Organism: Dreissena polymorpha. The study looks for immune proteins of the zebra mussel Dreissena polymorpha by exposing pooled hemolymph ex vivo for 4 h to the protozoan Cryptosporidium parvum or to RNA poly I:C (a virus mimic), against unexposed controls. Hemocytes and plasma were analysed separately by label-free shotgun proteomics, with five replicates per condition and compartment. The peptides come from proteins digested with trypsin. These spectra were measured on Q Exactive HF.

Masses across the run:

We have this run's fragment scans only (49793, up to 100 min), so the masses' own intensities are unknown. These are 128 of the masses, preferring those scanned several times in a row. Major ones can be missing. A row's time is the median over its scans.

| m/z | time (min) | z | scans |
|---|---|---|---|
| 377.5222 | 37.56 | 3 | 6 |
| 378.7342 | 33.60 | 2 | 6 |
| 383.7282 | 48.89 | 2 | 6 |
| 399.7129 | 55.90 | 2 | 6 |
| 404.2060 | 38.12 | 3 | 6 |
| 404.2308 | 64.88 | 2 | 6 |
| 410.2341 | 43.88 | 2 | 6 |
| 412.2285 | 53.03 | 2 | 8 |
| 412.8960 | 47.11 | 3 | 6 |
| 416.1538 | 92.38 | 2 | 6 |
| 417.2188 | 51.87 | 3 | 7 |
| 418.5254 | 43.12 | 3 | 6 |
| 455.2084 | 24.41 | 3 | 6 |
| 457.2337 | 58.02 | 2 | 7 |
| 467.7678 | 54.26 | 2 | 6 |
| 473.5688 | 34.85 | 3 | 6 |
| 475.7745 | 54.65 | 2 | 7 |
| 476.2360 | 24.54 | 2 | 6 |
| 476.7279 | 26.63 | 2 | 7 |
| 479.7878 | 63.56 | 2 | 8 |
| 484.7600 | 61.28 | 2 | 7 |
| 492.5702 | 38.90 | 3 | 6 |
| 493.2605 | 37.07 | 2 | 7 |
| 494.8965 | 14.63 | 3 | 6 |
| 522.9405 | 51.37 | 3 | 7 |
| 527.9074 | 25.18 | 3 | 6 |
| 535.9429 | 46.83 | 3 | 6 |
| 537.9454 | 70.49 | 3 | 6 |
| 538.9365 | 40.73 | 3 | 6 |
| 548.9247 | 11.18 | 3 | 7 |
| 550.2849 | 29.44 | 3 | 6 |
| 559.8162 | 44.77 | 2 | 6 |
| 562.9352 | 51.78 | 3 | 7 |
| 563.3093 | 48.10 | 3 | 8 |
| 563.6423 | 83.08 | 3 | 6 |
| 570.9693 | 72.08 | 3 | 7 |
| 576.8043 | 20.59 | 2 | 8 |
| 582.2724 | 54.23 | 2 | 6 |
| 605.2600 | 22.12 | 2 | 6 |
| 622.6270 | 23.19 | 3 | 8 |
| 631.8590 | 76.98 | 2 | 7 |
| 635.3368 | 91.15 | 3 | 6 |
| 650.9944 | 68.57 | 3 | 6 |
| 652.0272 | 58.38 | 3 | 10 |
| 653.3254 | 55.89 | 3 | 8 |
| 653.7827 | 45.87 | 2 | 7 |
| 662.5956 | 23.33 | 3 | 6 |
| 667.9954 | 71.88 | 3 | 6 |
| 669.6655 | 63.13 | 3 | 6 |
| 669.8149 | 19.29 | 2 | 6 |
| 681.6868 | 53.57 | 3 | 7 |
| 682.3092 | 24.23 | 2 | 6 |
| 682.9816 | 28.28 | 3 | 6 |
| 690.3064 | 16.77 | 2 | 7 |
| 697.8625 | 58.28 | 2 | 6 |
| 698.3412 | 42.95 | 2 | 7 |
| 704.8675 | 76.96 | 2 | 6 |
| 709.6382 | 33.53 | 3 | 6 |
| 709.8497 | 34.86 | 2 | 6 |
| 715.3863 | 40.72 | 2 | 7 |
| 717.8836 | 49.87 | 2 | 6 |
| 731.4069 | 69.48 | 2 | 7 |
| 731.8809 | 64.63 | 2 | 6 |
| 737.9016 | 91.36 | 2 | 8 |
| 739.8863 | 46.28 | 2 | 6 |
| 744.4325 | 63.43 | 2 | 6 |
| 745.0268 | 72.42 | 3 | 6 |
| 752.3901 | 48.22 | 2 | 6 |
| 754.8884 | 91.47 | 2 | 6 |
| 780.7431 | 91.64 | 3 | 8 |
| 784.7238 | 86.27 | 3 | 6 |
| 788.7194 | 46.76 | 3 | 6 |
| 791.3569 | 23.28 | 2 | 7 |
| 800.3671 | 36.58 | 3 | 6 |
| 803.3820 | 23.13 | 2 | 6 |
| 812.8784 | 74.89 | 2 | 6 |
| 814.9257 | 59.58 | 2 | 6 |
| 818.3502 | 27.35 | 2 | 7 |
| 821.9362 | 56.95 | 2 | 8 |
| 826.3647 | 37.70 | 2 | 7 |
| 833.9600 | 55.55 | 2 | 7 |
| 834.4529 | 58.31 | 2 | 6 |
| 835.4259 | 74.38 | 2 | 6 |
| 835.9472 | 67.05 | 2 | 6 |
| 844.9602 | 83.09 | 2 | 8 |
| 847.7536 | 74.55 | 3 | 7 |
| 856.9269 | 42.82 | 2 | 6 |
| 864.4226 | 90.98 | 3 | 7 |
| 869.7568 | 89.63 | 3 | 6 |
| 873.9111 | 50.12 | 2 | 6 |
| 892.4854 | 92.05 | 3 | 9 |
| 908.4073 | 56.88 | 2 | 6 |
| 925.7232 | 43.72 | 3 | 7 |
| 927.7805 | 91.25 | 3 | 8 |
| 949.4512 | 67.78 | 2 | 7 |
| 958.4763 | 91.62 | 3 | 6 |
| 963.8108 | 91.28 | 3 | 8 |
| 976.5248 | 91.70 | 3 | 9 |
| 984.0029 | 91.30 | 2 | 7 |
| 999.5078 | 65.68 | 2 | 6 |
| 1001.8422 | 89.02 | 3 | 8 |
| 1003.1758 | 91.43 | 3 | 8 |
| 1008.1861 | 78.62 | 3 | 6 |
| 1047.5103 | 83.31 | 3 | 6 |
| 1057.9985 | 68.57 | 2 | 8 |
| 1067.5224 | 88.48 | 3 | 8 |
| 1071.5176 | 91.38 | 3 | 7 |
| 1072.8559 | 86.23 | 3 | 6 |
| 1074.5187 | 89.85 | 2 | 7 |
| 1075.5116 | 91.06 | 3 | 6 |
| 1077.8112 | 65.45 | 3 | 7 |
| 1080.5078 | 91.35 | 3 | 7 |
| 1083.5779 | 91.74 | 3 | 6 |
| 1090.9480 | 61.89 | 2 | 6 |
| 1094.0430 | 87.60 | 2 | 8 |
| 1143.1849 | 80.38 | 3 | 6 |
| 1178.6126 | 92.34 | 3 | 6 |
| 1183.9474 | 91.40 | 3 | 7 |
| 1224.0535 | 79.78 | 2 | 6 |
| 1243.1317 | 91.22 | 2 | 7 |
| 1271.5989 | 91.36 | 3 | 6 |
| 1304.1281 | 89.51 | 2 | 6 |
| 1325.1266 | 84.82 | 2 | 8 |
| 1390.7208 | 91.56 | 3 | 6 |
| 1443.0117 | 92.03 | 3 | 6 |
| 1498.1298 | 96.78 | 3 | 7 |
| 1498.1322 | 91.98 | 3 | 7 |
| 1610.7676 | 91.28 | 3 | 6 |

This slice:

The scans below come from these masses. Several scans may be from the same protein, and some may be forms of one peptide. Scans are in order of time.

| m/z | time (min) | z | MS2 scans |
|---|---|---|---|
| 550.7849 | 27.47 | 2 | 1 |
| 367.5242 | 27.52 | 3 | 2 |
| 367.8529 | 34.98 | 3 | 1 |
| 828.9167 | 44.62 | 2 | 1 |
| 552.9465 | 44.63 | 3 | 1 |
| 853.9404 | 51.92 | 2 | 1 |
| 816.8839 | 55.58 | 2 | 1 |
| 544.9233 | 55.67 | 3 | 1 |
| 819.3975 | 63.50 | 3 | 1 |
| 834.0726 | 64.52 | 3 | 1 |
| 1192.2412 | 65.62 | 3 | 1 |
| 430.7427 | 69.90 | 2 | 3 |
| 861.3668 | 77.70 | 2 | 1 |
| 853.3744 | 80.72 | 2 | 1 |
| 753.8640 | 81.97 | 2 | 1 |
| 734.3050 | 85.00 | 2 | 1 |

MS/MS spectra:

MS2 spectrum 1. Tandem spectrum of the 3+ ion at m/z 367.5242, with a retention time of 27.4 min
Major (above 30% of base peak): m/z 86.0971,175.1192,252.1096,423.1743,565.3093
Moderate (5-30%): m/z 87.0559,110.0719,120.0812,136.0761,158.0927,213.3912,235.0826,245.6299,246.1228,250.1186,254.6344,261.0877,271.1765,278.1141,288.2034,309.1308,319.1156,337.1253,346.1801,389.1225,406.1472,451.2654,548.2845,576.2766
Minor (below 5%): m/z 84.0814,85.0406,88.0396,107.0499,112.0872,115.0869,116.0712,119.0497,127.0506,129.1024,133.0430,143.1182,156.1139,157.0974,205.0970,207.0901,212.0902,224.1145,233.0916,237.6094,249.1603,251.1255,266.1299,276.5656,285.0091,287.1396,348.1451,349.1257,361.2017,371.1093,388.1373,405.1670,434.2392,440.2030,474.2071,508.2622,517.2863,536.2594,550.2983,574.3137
Sequences that fit:
1) NHNGINYLR (99%)
Assigned peaks: 175.12 is y1; 288.20 is y2; 451.27 is y3; 565.31 is y4; 252.11 is b2; 423.17 is b4; 212.09 is b4++; 536.26 is b5; 158.09 is y1-NH3; 271.18 is y2-NH3; 434.24 is y3-NH3; 548.28 is y4-NH3; 235.08 is b2-NH3; 348.15 is b3-H2O; 349.13 is b3-NH3; 405.17 is b4-H2O; 406.15 is b4-NH3; 87.06 is a1; 224.11 is a2; 508.26 is a5; 250.12 is int NY-CO; 278.11 is int NY; 309.13 is int HNG; 86.10 is imm. L/I; 110.07 is imm. H; 112.09 is imm. R-NH3; 136.08 is imm. Y

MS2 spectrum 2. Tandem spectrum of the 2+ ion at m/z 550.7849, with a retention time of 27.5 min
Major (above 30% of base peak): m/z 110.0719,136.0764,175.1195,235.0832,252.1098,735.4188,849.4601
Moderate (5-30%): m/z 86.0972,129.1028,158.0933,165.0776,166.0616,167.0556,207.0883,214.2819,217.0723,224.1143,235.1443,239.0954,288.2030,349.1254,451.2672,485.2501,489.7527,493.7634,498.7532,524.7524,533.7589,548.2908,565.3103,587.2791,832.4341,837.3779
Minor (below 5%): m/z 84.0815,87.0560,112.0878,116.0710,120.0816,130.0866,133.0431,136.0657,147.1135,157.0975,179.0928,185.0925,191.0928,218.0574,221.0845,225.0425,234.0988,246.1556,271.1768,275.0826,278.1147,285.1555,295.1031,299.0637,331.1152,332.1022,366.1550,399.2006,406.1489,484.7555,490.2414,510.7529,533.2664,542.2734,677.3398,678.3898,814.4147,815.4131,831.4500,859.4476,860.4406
The same neutral mass as scan 1, in a different charge state and at about the same time. Recurring here: that scan's b2, y1, y2, y3 and y4.
Sequences that fit:
1) NHNGINYLR (99%)
Assigned peaks: 175.12 is y1; 288.20 is y2; 451.27 is y3; 565.31 is y4; 678.39 is y5; 735.42 is y6; 849.46 is y7; 493.76 is y8++; 252.11 is b2; 366.16 is b3; 158.09 is y1-NH3; 271.18 is y2-NH3; 832.43 is y7-NH3; 485.25 is y8-NH3++; 234.10 is b2-H2O; 235.08 is b2-NH3; 349.13 is b3-NH3; 406.15 is b4-NH3; 87.06 is a1; 224.11 is a2; 542.27 is precursor-NH3++; 278.11 is int NY; 285.16 is int NGI; 399.20 is int NGIN; 86.10 is imm. L/I; 110.07 is imm. H; 112.09 is imm. R-NH3; 136.08 is imm. Y

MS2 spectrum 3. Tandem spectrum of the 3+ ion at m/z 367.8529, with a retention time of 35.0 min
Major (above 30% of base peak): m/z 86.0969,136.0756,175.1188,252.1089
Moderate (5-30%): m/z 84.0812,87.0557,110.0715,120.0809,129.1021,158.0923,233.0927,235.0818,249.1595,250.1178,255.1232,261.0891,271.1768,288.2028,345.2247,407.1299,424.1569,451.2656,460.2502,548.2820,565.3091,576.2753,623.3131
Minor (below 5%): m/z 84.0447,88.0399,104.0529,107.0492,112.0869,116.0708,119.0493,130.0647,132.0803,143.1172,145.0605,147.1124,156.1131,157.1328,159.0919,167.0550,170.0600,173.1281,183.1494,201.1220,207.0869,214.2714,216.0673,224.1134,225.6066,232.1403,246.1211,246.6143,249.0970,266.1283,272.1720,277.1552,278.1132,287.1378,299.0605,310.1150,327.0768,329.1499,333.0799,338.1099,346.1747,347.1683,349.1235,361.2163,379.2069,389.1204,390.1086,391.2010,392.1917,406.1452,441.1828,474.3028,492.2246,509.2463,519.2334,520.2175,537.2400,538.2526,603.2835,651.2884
Against scan 2, this peptide measures about 0.98 Da heavier. Shared peaks include scan 2's b2, y1, y2, y3 and y4.
Sequences that fit:
1) NHN[+0.9840]GINYLR (95%)
Assigned peaks: 175.12 is y1; 288.20 is y2; 451.27 is y3; 565.31 is y4; 252.11 is b2; 424.16 is b4; 537.24 is b5; 651.29 is b6; 158.09 is y1-NH3; 271.18 is y2-NH3; 548.28 is y4-NH3; 235.08 is b2-NH3; 349.12 is b3-H2O; 406.15 is b4-H2O; 407.13 is b4-NH3; 519.23 is b5-H2O; 520.22 is b5-NH3; 87.06 is a1; 224.11 is a2; 509.25 is a5; 249.16 is int YL-CO; 250.12 is int NY-CO; 277.16 is int YL; 278.11 is int NY; 310.12 is int HN[+0.9840]G; 86.10 is imm. L/I; 110.07 is imm. H; 112.09 is imm. R-NH3; 136.08 is imm. Y

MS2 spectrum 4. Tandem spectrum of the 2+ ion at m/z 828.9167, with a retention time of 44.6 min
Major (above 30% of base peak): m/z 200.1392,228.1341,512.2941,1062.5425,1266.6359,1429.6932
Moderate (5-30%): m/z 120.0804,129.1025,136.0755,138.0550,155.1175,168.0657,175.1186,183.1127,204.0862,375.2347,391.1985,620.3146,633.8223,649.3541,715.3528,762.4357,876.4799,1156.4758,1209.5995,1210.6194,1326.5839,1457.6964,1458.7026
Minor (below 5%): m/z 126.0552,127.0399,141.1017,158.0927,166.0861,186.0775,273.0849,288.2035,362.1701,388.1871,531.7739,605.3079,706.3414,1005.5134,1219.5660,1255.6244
Sequences that fit:
1) NIYGFGENIHHSLR (99%)
Assigned peaks: 175.12 is y1; 288.20 is y2; 375.23 is y3; 512.29 is y4; 649.35 is y5; 762.44 is y6; 876.48 is y7; 1005.51 is y8; 1062.54 is y9; 531.77 is y9++; 1209.60 is y10; 605.31 is y10++; 1266.64 is y11; 633.82 is y11++; 1429.69 is y12; 715.35 is y12++; 228.13 is b2; 391.20 is b3; 158.09 is y1-NH3; 706.34 is y12-H2O++; 200.14 is a2; 120.08 is imm. F; 136.08 is imm. Y

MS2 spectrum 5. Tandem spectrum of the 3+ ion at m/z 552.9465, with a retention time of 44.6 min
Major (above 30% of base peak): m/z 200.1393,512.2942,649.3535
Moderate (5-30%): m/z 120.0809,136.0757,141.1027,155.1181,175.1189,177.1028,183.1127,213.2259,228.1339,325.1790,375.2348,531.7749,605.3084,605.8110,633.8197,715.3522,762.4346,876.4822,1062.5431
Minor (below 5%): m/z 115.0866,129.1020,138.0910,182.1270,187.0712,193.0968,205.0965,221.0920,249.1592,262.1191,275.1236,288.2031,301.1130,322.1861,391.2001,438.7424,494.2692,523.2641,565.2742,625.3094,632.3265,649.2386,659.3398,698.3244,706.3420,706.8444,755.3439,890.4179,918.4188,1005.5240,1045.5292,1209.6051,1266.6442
The same neutral mass as scan 4, at another charge and at about the same time. Shared peaks include that scan's y8, y9, y9++, y10, y10++, y11, y11++ and y12++.
Sequences that fit:
1) NIYGFGENIHHSLR (99%)
Assigned peaks: 175.12 is y1; 288.20 is y2; 375.23 is y3; 512.29 is y4; 649.35 is y5; 325.18 is y5++; 762.43 is y6; 876.48 is y7; 438.74 is y7++; 1005.52 is y8; 1062.54 is y9; 531.77 is y9++; 1209.61 is y10; 605.31 is y10++; 1266.64 is y11; 633.82 is y11++; 715.35 is y12++; 228.13 is b2; 391.20 is b3; 632.33 is y5-NH3; 523.26 is y9-NH3++; 625.31 is y11-NH3++; 706.34 is y12-H2O++; 706.84 is y12-NH3++; 200.14 is a2; 177.10 is int GF-CO; 187.07 is int GE; 193.10 is int YG-CO; 205.10 is int GF; 221.09 is int YG; 262.12 is int GFG; 275.12 is int HH; 301.11 is int GEN; 120.08 is imm. F; 136.08 is imm. Y; 605.81 is y10++ isotope

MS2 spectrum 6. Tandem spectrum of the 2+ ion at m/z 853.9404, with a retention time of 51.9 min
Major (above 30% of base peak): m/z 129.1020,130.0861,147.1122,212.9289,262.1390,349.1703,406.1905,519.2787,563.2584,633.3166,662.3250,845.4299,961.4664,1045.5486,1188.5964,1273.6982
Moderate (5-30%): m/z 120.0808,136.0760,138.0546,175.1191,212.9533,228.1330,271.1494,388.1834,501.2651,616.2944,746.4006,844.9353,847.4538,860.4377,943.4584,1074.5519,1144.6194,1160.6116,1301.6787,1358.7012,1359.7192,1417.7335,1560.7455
Sequences that fit: unknown

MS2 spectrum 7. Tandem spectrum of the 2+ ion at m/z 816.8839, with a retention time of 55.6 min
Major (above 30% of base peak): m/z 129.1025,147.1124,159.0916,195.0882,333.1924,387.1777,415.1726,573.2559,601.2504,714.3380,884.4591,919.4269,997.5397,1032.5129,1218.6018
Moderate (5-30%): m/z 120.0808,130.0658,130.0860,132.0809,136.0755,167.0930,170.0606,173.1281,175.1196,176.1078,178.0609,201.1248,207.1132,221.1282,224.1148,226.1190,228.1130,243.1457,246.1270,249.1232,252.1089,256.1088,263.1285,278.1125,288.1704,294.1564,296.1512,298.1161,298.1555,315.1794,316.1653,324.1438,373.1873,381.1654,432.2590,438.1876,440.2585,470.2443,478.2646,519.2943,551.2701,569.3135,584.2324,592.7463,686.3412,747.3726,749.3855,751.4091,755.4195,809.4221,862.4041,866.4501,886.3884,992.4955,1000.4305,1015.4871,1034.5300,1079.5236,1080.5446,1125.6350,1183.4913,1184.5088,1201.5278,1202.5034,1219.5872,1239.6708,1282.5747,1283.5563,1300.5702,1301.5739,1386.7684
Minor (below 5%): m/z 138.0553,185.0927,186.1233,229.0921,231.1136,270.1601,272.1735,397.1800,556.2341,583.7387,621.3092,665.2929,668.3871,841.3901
Sequences that fit:
1) YGGHWLGDNNSVWK (99%)
Assigned peaks: 147.11 is y1; 333.19 is y2; 432.26 is y3; 519.29 is y4; 747.37 is y6; 862.40 is y7; 919.43 is y8; 1032.51 is y9; 1218.60 is y10; 278.11 is b3; 415.17 is b4; 601.25 is b5; 714.34 is b6; 886.39 is b8; 1000.43 is b9; 1300.57 is b12; 129.10 is y1-H2O; 130.09 is y1-NH3; 315.18 is y2-H2O; 316.17 is y2-NH3; 1015.49 is y9-NH3; 1183.49 is b11-H2O; 592.75 is b11-NH3++; 1282.57 is b12-H2O; 1283.56 is b12-NH3; 387.18 is a4; 573.26 is a5; 686.34 is a6; 167.09 is int GH-CO; 195.09 is int GH; 229.09 is int NN; 252.11 is int GGH; 296.15 is int HW-CO; 324.14 is int HW; 373.19 is int SVW; 381.17 is int GHW; 438.19 is int GGHW; 136.08 is imm. Y; 159.09 is imm. W; 1301.57 is b12 isotope

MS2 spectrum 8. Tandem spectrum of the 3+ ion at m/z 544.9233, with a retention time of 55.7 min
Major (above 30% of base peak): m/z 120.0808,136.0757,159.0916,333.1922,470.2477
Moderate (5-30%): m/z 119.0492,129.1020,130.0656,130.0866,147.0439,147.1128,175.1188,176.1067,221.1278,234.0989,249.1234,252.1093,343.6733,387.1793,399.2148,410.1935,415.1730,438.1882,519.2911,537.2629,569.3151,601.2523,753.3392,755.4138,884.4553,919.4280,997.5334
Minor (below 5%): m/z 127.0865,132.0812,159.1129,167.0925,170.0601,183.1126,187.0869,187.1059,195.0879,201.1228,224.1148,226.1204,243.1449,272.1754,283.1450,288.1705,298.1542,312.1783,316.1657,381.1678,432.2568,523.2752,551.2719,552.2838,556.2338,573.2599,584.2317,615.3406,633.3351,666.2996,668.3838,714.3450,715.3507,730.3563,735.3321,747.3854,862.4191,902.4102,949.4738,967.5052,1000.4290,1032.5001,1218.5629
The same neutral mass as scan 7, in a different charge state and at about the same time. Shared peaks include scan 7's b5, b9, y1, y2, y3, y4, y6 and y8.
Sequences that fit:
1) YGGHWLGDNNSVWK (99%)
Assigned peaks: 147.11 is y1; 333.19 is y2; 432.26 is y3; 519.29 is y4; 633.34 is y5; 747.39 is y6; 919.43 is y8; 415.17 is b4; 601.25 is b5; 1000.43 is b9; 129.10 is y1-H2O; 130.09 is y1-NH3; 316.17 is y2-NH3; 730.36 is y6-NH3; 387.18 is a4; 573.26 is a5; 159.11 is int SV-CO; 167.09 is int GH-CO; 187.11 is int SV; 195.09 is int GH; 252.11 is int GGH; 381.17 is int GHW; 438.19 is int GGHW; 136.08 is imm. Y; 159.09 is imm. W
Apparently also in the isolation window: FTFNKLESVVASHR (3+), giving 175.12 is y1; 249.12 is b2; 312.18 is y2; 470.25 is y4; 569.32 is y5; 668.38 is y6; 755.41 is y7; 884.46 is y8

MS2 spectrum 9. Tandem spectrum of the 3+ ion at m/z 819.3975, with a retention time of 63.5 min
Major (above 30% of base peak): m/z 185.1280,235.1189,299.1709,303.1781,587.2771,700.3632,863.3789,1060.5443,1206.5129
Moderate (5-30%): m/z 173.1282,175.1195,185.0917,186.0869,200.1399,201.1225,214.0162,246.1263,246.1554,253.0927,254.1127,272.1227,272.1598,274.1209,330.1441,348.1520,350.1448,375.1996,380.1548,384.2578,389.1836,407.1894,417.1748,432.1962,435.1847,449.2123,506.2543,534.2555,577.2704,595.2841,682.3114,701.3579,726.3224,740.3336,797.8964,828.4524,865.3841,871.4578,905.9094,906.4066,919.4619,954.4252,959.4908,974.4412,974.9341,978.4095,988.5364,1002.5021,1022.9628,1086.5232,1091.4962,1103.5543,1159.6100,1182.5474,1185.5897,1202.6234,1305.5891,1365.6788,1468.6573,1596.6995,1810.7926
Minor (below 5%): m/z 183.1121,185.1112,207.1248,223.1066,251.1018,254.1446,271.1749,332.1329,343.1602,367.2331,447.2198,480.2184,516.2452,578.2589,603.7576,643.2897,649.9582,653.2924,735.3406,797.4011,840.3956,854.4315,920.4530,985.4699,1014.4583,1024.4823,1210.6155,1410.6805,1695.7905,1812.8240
Sequences that fit:
1) IANIPHDVQYVDIDHMYEQR (99%)
Assigned peaks: 175.12 is y1; 303.18 is y2; 595.28 is y4; 726.32 is y5; 863.38 is y6; 432.20 is y6++; 978.41 is y7; 1091.50 is y8; 1206.51 is y9; 603.76 is y9++; 1305.59 is y10; 653.29 is y10++; 1468.66 is y11; 1596.70 is y12; 1695.79 is y13; 1810.79 is y14; 905.91 is y14++; 974.44 is y15++; 1022.96 is y16++; 185.13 is b2; 299.17 is b3; 988.54 is b9; 1365.68 is b12; 797.40 is b14++; 577.27 is y4-H2O; 578.26 is y4-NH3; 1014.46 is y16-NH3++; 271.17 is a3; 343.16 is int DVQ; 350.14 is int PHD; 449.21 is int PHDV; 480.22 is int HDVQ; 740.33 is int PHDVQY; 906.41 is y14++ isotope; 974.93 is y15++ isotope

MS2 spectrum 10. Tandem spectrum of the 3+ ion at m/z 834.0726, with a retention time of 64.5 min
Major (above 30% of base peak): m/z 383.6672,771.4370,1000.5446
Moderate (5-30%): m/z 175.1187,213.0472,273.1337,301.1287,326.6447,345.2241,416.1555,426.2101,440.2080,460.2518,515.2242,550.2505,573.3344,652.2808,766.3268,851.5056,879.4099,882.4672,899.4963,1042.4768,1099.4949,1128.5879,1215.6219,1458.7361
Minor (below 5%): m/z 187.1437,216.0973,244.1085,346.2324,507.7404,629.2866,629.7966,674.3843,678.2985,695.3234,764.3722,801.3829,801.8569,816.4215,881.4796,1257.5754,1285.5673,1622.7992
Sequences that fit:
1) HYDVHNLYGWSQTQPTLDAVR (99%)
Assigned peaks: 175.12 is y1; 345.22 is y3; 460.25 is y4; 573.33 is y5; 674.38 is y6; 771.44 is y7; 899.50 is y8; 1000.54 is y9; 1128.59 is y10; 1215.62 is y11; 1458.74 is y13; 301.13 is b2; 416.16 is b3; 515.22 is b4; 652.28 is b5; 326.64 is b5++; 766.33 is b6; 383.67 is b6++; 879.41 is b7; 440.21 is b7++; 1042.48 is b8; 1099.49 is b9; 550.25 is b9++; 1285.57 is b10; 881.48 is y8-H2O; 882.47 is y8-NH3; 678.30 is b11-NH3++; 273.13 is a2; 1257.58 is a10; 216.10 is int SQ; 244.11 is int GW

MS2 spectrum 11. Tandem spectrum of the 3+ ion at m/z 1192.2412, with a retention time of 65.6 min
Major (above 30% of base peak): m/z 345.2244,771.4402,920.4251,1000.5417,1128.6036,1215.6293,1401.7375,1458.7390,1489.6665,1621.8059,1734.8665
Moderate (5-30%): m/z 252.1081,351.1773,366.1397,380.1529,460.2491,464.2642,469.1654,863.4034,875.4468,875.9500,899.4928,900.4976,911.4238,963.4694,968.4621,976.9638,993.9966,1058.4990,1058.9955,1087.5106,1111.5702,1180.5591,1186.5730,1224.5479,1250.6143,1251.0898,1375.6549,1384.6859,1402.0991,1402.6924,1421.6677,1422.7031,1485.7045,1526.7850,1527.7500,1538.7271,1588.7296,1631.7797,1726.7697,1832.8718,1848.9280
Sequences that fit:
1) ALQGENGEFKHYDVHNLYGWSQTQPTLDAVR via the M+1 peak (85%)
2) other (15%)
Assigned peaks: 345.22 is y3; 460.25 is y4; 771.44 is y7; 899.49 is y8; 1000.54 is y9; 1128.60 is y10; 1215.63 is y11; 1401.74 is y12; 1458.74 is y13; 1621.81 is y14; 1734.87 is y15; 1848.93 is y16; 1250.61 is y21++; 1489.67 is b13; 1588.73 is b14; 863.40 is b15++; 920.43 is b16++; 976.96 is b17++; 1058.50 is b18++; 1111.57 is y10-NH3; 1384.69 is y12-NH3; 911.42 is b16-H2O++; 968.46 is b17-NH3++; 252.11 is int HN; 351.18 is int VHN; 464.26 is int VHNL; 900.50 is y8 isotope; 1059.00 is b18++ isotope

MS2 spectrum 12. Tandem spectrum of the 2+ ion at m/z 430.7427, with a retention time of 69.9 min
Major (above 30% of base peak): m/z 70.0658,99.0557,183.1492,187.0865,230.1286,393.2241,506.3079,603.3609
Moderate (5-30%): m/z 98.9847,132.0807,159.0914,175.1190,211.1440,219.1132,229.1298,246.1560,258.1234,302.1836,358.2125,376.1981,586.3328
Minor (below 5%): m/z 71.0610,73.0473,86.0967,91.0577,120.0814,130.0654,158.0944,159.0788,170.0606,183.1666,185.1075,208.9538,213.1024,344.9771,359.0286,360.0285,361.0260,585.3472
Sequences that fit:
1) AWPLFAR (99%)
Assigned peaks: 175.12 is y1; 246.16 is y2; 393.22 is y3; 506.31 is y4; 603.36 is y5; 302.18 is y5++; 258.12 is b2; 158.09 is y1-NH3; 229.13 is y2-NH3; 376.20 is y3-NH3; 586.33 is y5-NH3; 230.13 is a2; 183.15 is int PL-CO; 211.14 is int PL; 219.11 is int FA; 358.21 is int PLF; 70.07 is imm. P; 86.10 is imm. L/I; 120.08 is imm. F; 159.09 is imm. W

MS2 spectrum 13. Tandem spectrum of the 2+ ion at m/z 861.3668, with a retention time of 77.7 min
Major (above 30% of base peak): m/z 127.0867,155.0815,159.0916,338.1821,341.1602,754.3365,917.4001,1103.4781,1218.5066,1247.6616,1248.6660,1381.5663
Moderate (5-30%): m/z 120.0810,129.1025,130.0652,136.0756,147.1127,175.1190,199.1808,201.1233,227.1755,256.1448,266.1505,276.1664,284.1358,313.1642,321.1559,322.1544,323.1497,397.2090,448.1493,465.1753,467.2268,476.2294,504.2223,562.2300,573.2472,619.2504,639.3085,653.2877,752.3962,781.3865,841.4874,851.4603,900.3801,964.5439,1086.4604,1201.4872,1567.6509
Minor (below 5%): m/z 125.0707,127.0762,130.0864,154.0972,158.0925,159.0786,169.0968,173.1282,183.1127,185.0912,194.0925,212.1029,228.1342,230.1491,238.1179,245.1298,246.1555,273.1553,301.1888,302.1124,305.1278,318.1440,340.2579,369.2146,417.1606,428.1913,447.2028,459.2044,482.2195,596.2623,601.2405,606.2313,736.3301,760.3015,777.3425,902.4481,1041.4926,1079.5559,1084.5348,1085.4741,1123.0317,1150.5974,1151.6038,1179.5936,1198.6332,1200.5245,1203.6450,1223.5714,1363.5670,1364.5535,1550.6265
Sequences that fit: no reliable match

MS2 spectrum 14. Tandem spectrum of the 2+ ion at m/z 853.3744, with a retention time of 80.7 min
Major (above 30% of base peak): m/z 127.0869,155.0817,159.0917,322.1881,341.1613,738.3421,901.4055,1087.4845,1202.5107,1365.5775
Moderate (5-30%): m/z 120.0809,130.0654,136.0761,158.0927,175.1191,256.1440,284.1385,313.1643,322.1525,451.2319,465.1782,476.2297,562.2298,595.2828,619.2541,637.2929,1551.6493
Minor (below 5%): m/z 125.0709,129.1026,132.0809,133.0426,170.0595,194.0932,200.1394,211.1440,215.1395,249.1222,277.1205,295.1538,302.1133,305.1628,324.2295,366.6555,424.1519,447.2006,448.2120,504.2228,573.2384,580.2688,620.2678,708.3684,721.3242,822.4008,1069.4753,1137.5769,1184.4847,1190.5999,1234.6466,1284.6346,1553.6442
Sequences that fit:
1) GPWYDWYTGEEFR (90%)
Assigned peaks: 175.12 is y1; 322.19 is y2; 451.23 is y3; 580.27 is y4; 637.29 is y5; 738.34 is y6; 901.41 is y7; 1087.48 is y8; 1202.51 is y9; 1365.58 is y10; 1551.65 is y11; 155.08 is b2; 341.16 is b3; 504.22 is b4; 619.25 is b5; 158.09 is y1-NH3; 305.16 is y2-NH3; 620.27 is y5-NH3; 1069.48 is y8-H2O; 127.09 is a2; 313.16 is a3; 476.23 is a4; 249.12 is int EF-CO; 256.14 is int PW-CO; 277.12 is int EF; 284.14 is int PW; 302.11 is int DW; 447.20 is int PWY; 465.18 is int WYD; 562.23 is int PWYD; 120.08 is imm. F; 136.08 is imm. Y; 159.09 is imm. W

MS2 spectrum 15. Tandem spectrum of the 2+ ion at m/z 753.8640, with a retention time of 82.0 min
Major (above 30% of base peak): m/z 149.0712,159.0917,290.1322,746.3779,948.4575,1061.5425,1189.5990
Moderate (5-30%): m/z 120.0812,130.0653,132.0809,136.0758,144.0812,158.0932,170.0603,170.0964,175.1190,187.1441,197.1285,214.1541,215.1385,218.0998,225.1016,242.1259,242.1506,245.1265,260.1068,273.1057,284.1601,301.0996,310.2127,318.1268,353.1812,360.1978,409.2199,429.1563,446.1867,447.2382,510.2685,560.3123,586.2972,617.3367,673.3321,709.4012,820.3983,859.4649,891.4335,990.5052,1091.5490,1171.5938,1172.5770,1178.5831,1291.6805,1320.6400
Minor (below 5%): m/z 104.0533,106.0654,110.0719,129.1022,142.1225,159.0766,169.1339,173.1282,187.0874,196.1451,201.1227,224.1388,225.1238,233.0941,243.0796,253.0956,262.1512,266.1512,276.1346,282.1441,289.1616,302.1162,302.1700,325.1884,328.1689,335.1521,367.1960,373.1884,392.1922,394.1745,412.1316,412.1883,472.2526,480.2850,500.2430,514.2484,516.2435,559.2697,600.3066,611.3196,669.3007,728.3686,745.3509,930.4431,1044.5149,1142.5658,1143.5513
Sequences that fit:
1) WMQLGAFYTFSR (99%)
Assigned peaks: 175.12 is y1; 262.15 is y2; 409.22 is y3; 510.27 is y4; 673.33 is y5; 820.40 is y6; 891.43 is y7; 948.46 is y8; 1061.54 is y9; 1189.60 is y10; 1320.64 is y11; 318.13 is b2; 446.19 is b3; 559.27 is b4; 158.09 is y1-NH3; 245.13 is y2-NH3; 392.19 is y3-NH3; 930.44 is y8-H2O; 1044.51 is y9-NH3; 1171.59 is y10-H2O; 1172.58 is y10-NH3; 586.30 is y10-H2O++; 429.16 is b3-NH3; 290.13 is a2; 745.35 is precursor-NH3++; 214.15 is int QL-CO; 242.15 is int QL; 260.11 is int MQ; 276.13 is int GAF; 373.19 is int MQL; 394.17 is int FYT-H2O; 412.19 is int FYT; 104.05 is imm. M; 120.08 is imm. F; 136.08 is imm. Y; 159.09 is imm. W

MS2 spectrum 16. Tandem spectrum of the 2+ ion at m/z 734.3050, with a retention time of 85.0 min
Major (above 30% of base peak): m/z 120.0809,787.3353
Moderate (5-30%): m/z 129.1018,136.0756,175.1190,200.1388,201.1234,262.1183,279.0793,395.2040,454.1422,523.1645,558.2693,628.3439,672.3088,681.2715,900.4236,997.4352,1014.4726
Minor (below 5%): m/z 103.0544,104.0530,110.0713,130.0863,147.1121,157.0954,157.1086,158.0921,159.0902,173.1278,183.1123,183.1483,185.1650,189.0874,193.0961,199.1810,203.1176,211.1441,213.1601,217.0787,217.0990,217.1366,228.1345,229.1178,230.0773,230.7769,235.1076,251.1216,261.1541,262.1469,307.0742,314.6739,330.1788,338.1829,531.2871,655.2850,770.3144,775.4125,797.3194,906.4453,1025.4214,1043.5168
Sequences that fit:
1) C[+39.9949]YFNLDNYGYR (75%)
2) other (25%)
Assigned peaks: 175.12 is y1; 338.18 is y2; 395.20 is y3; 558.27 is y4; 672.31 is y5; 787.34 is y6; 900.42 is y7; 1014.47 is y8; 307.07 is b2; 454.14 is b3; 681.27 is b5; 157.11 is y1-H2O; 158.09 is y1-NH3; 655.29 is y5-NH3; 770.31 is y6-NH3; 997.44 is y8-NH3; 279.08 is a2; 200.14 is int NL-CO; 201.12 is int LD-CO; 228.13 is int NL; 229.12 is int LD; 230.08 is int DN; 262.12 is int FN; 120.08 is imm. F; 136.08 is imm. Y

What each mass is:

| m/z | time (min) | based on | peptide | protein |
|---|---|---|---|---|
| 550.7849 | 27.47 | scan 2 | NHNGINYLR | Maltase (A0A9D3Y8W0) |
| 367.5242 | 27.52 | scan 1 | NHNGINYLR | Maltase (A0A9D3Y8W0) |
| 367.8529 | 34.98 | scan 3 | NHN[+0.9840]GINYLR | Maltase (A0A9D3Y8W0) |
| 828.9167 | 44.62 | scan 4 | NIYGFGENIHHSLR | Maltase (A0A9D3Y8W0) |
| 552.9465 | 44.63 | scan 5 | NIYGFGENIHHSLR | Maltase (A0A9D3Y8W0) |
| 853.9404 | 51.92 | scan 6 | unknown | - |
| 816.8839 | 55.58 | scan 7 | YGGHWLGDNNSVWK | Maltase (A0A9D3Y8W0) |
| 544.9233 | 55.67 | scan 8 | YGGHWLGDNNSVWK | Maltase (A0A9D3Y8W0) |
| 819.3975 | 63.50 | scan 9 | IANIPHDVQYVDIDHMYEQR | Maltase (A0A9D3Y8W0) |
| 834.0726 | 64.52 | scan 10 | HYDVHNLYGWSQTQPTLDAVR | Maltase (A0A9D3Y8W0) |
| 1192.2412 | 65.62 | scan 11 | ALQGENGEFKHYDVHNLYGWSQTQPTLDAVR via the M+1 peak | Maltase (A0A9D3Y8W0) |
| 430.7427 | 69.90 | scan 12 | AWPLFAR | Maltase (A0A9D3Y8W0) |
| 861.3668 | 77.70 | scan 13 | unknown | - |
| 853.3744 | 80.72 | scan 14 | GPWYDWYTGEEFR | Maltase (A0A9D3Y8W0) |
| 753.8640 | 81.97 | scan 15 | WMQLGAFYTFSR | Maltase (A0A9D3Y8W0) |
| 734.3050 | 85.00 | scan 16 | C[+39.9949]YFNLDNYGYR (uncertain) | Maltase (A0A9D3Y8W0), if the peptide is right |

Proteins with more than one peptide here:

- Scans 1, 2, 3, 4, 5, 7, 8, 9, 10, 11, 12, 14 and 15: 9 peptides of Maltase (DPMN_083432, A0A9D3Y8W0). These scans cover residues 1190-1203, 1210-1216, 1333-1352, 1536-1566, 1587-1600, 1639-1659 and 1750-1762 of its 2752 residues. Scan 16 may belong here too.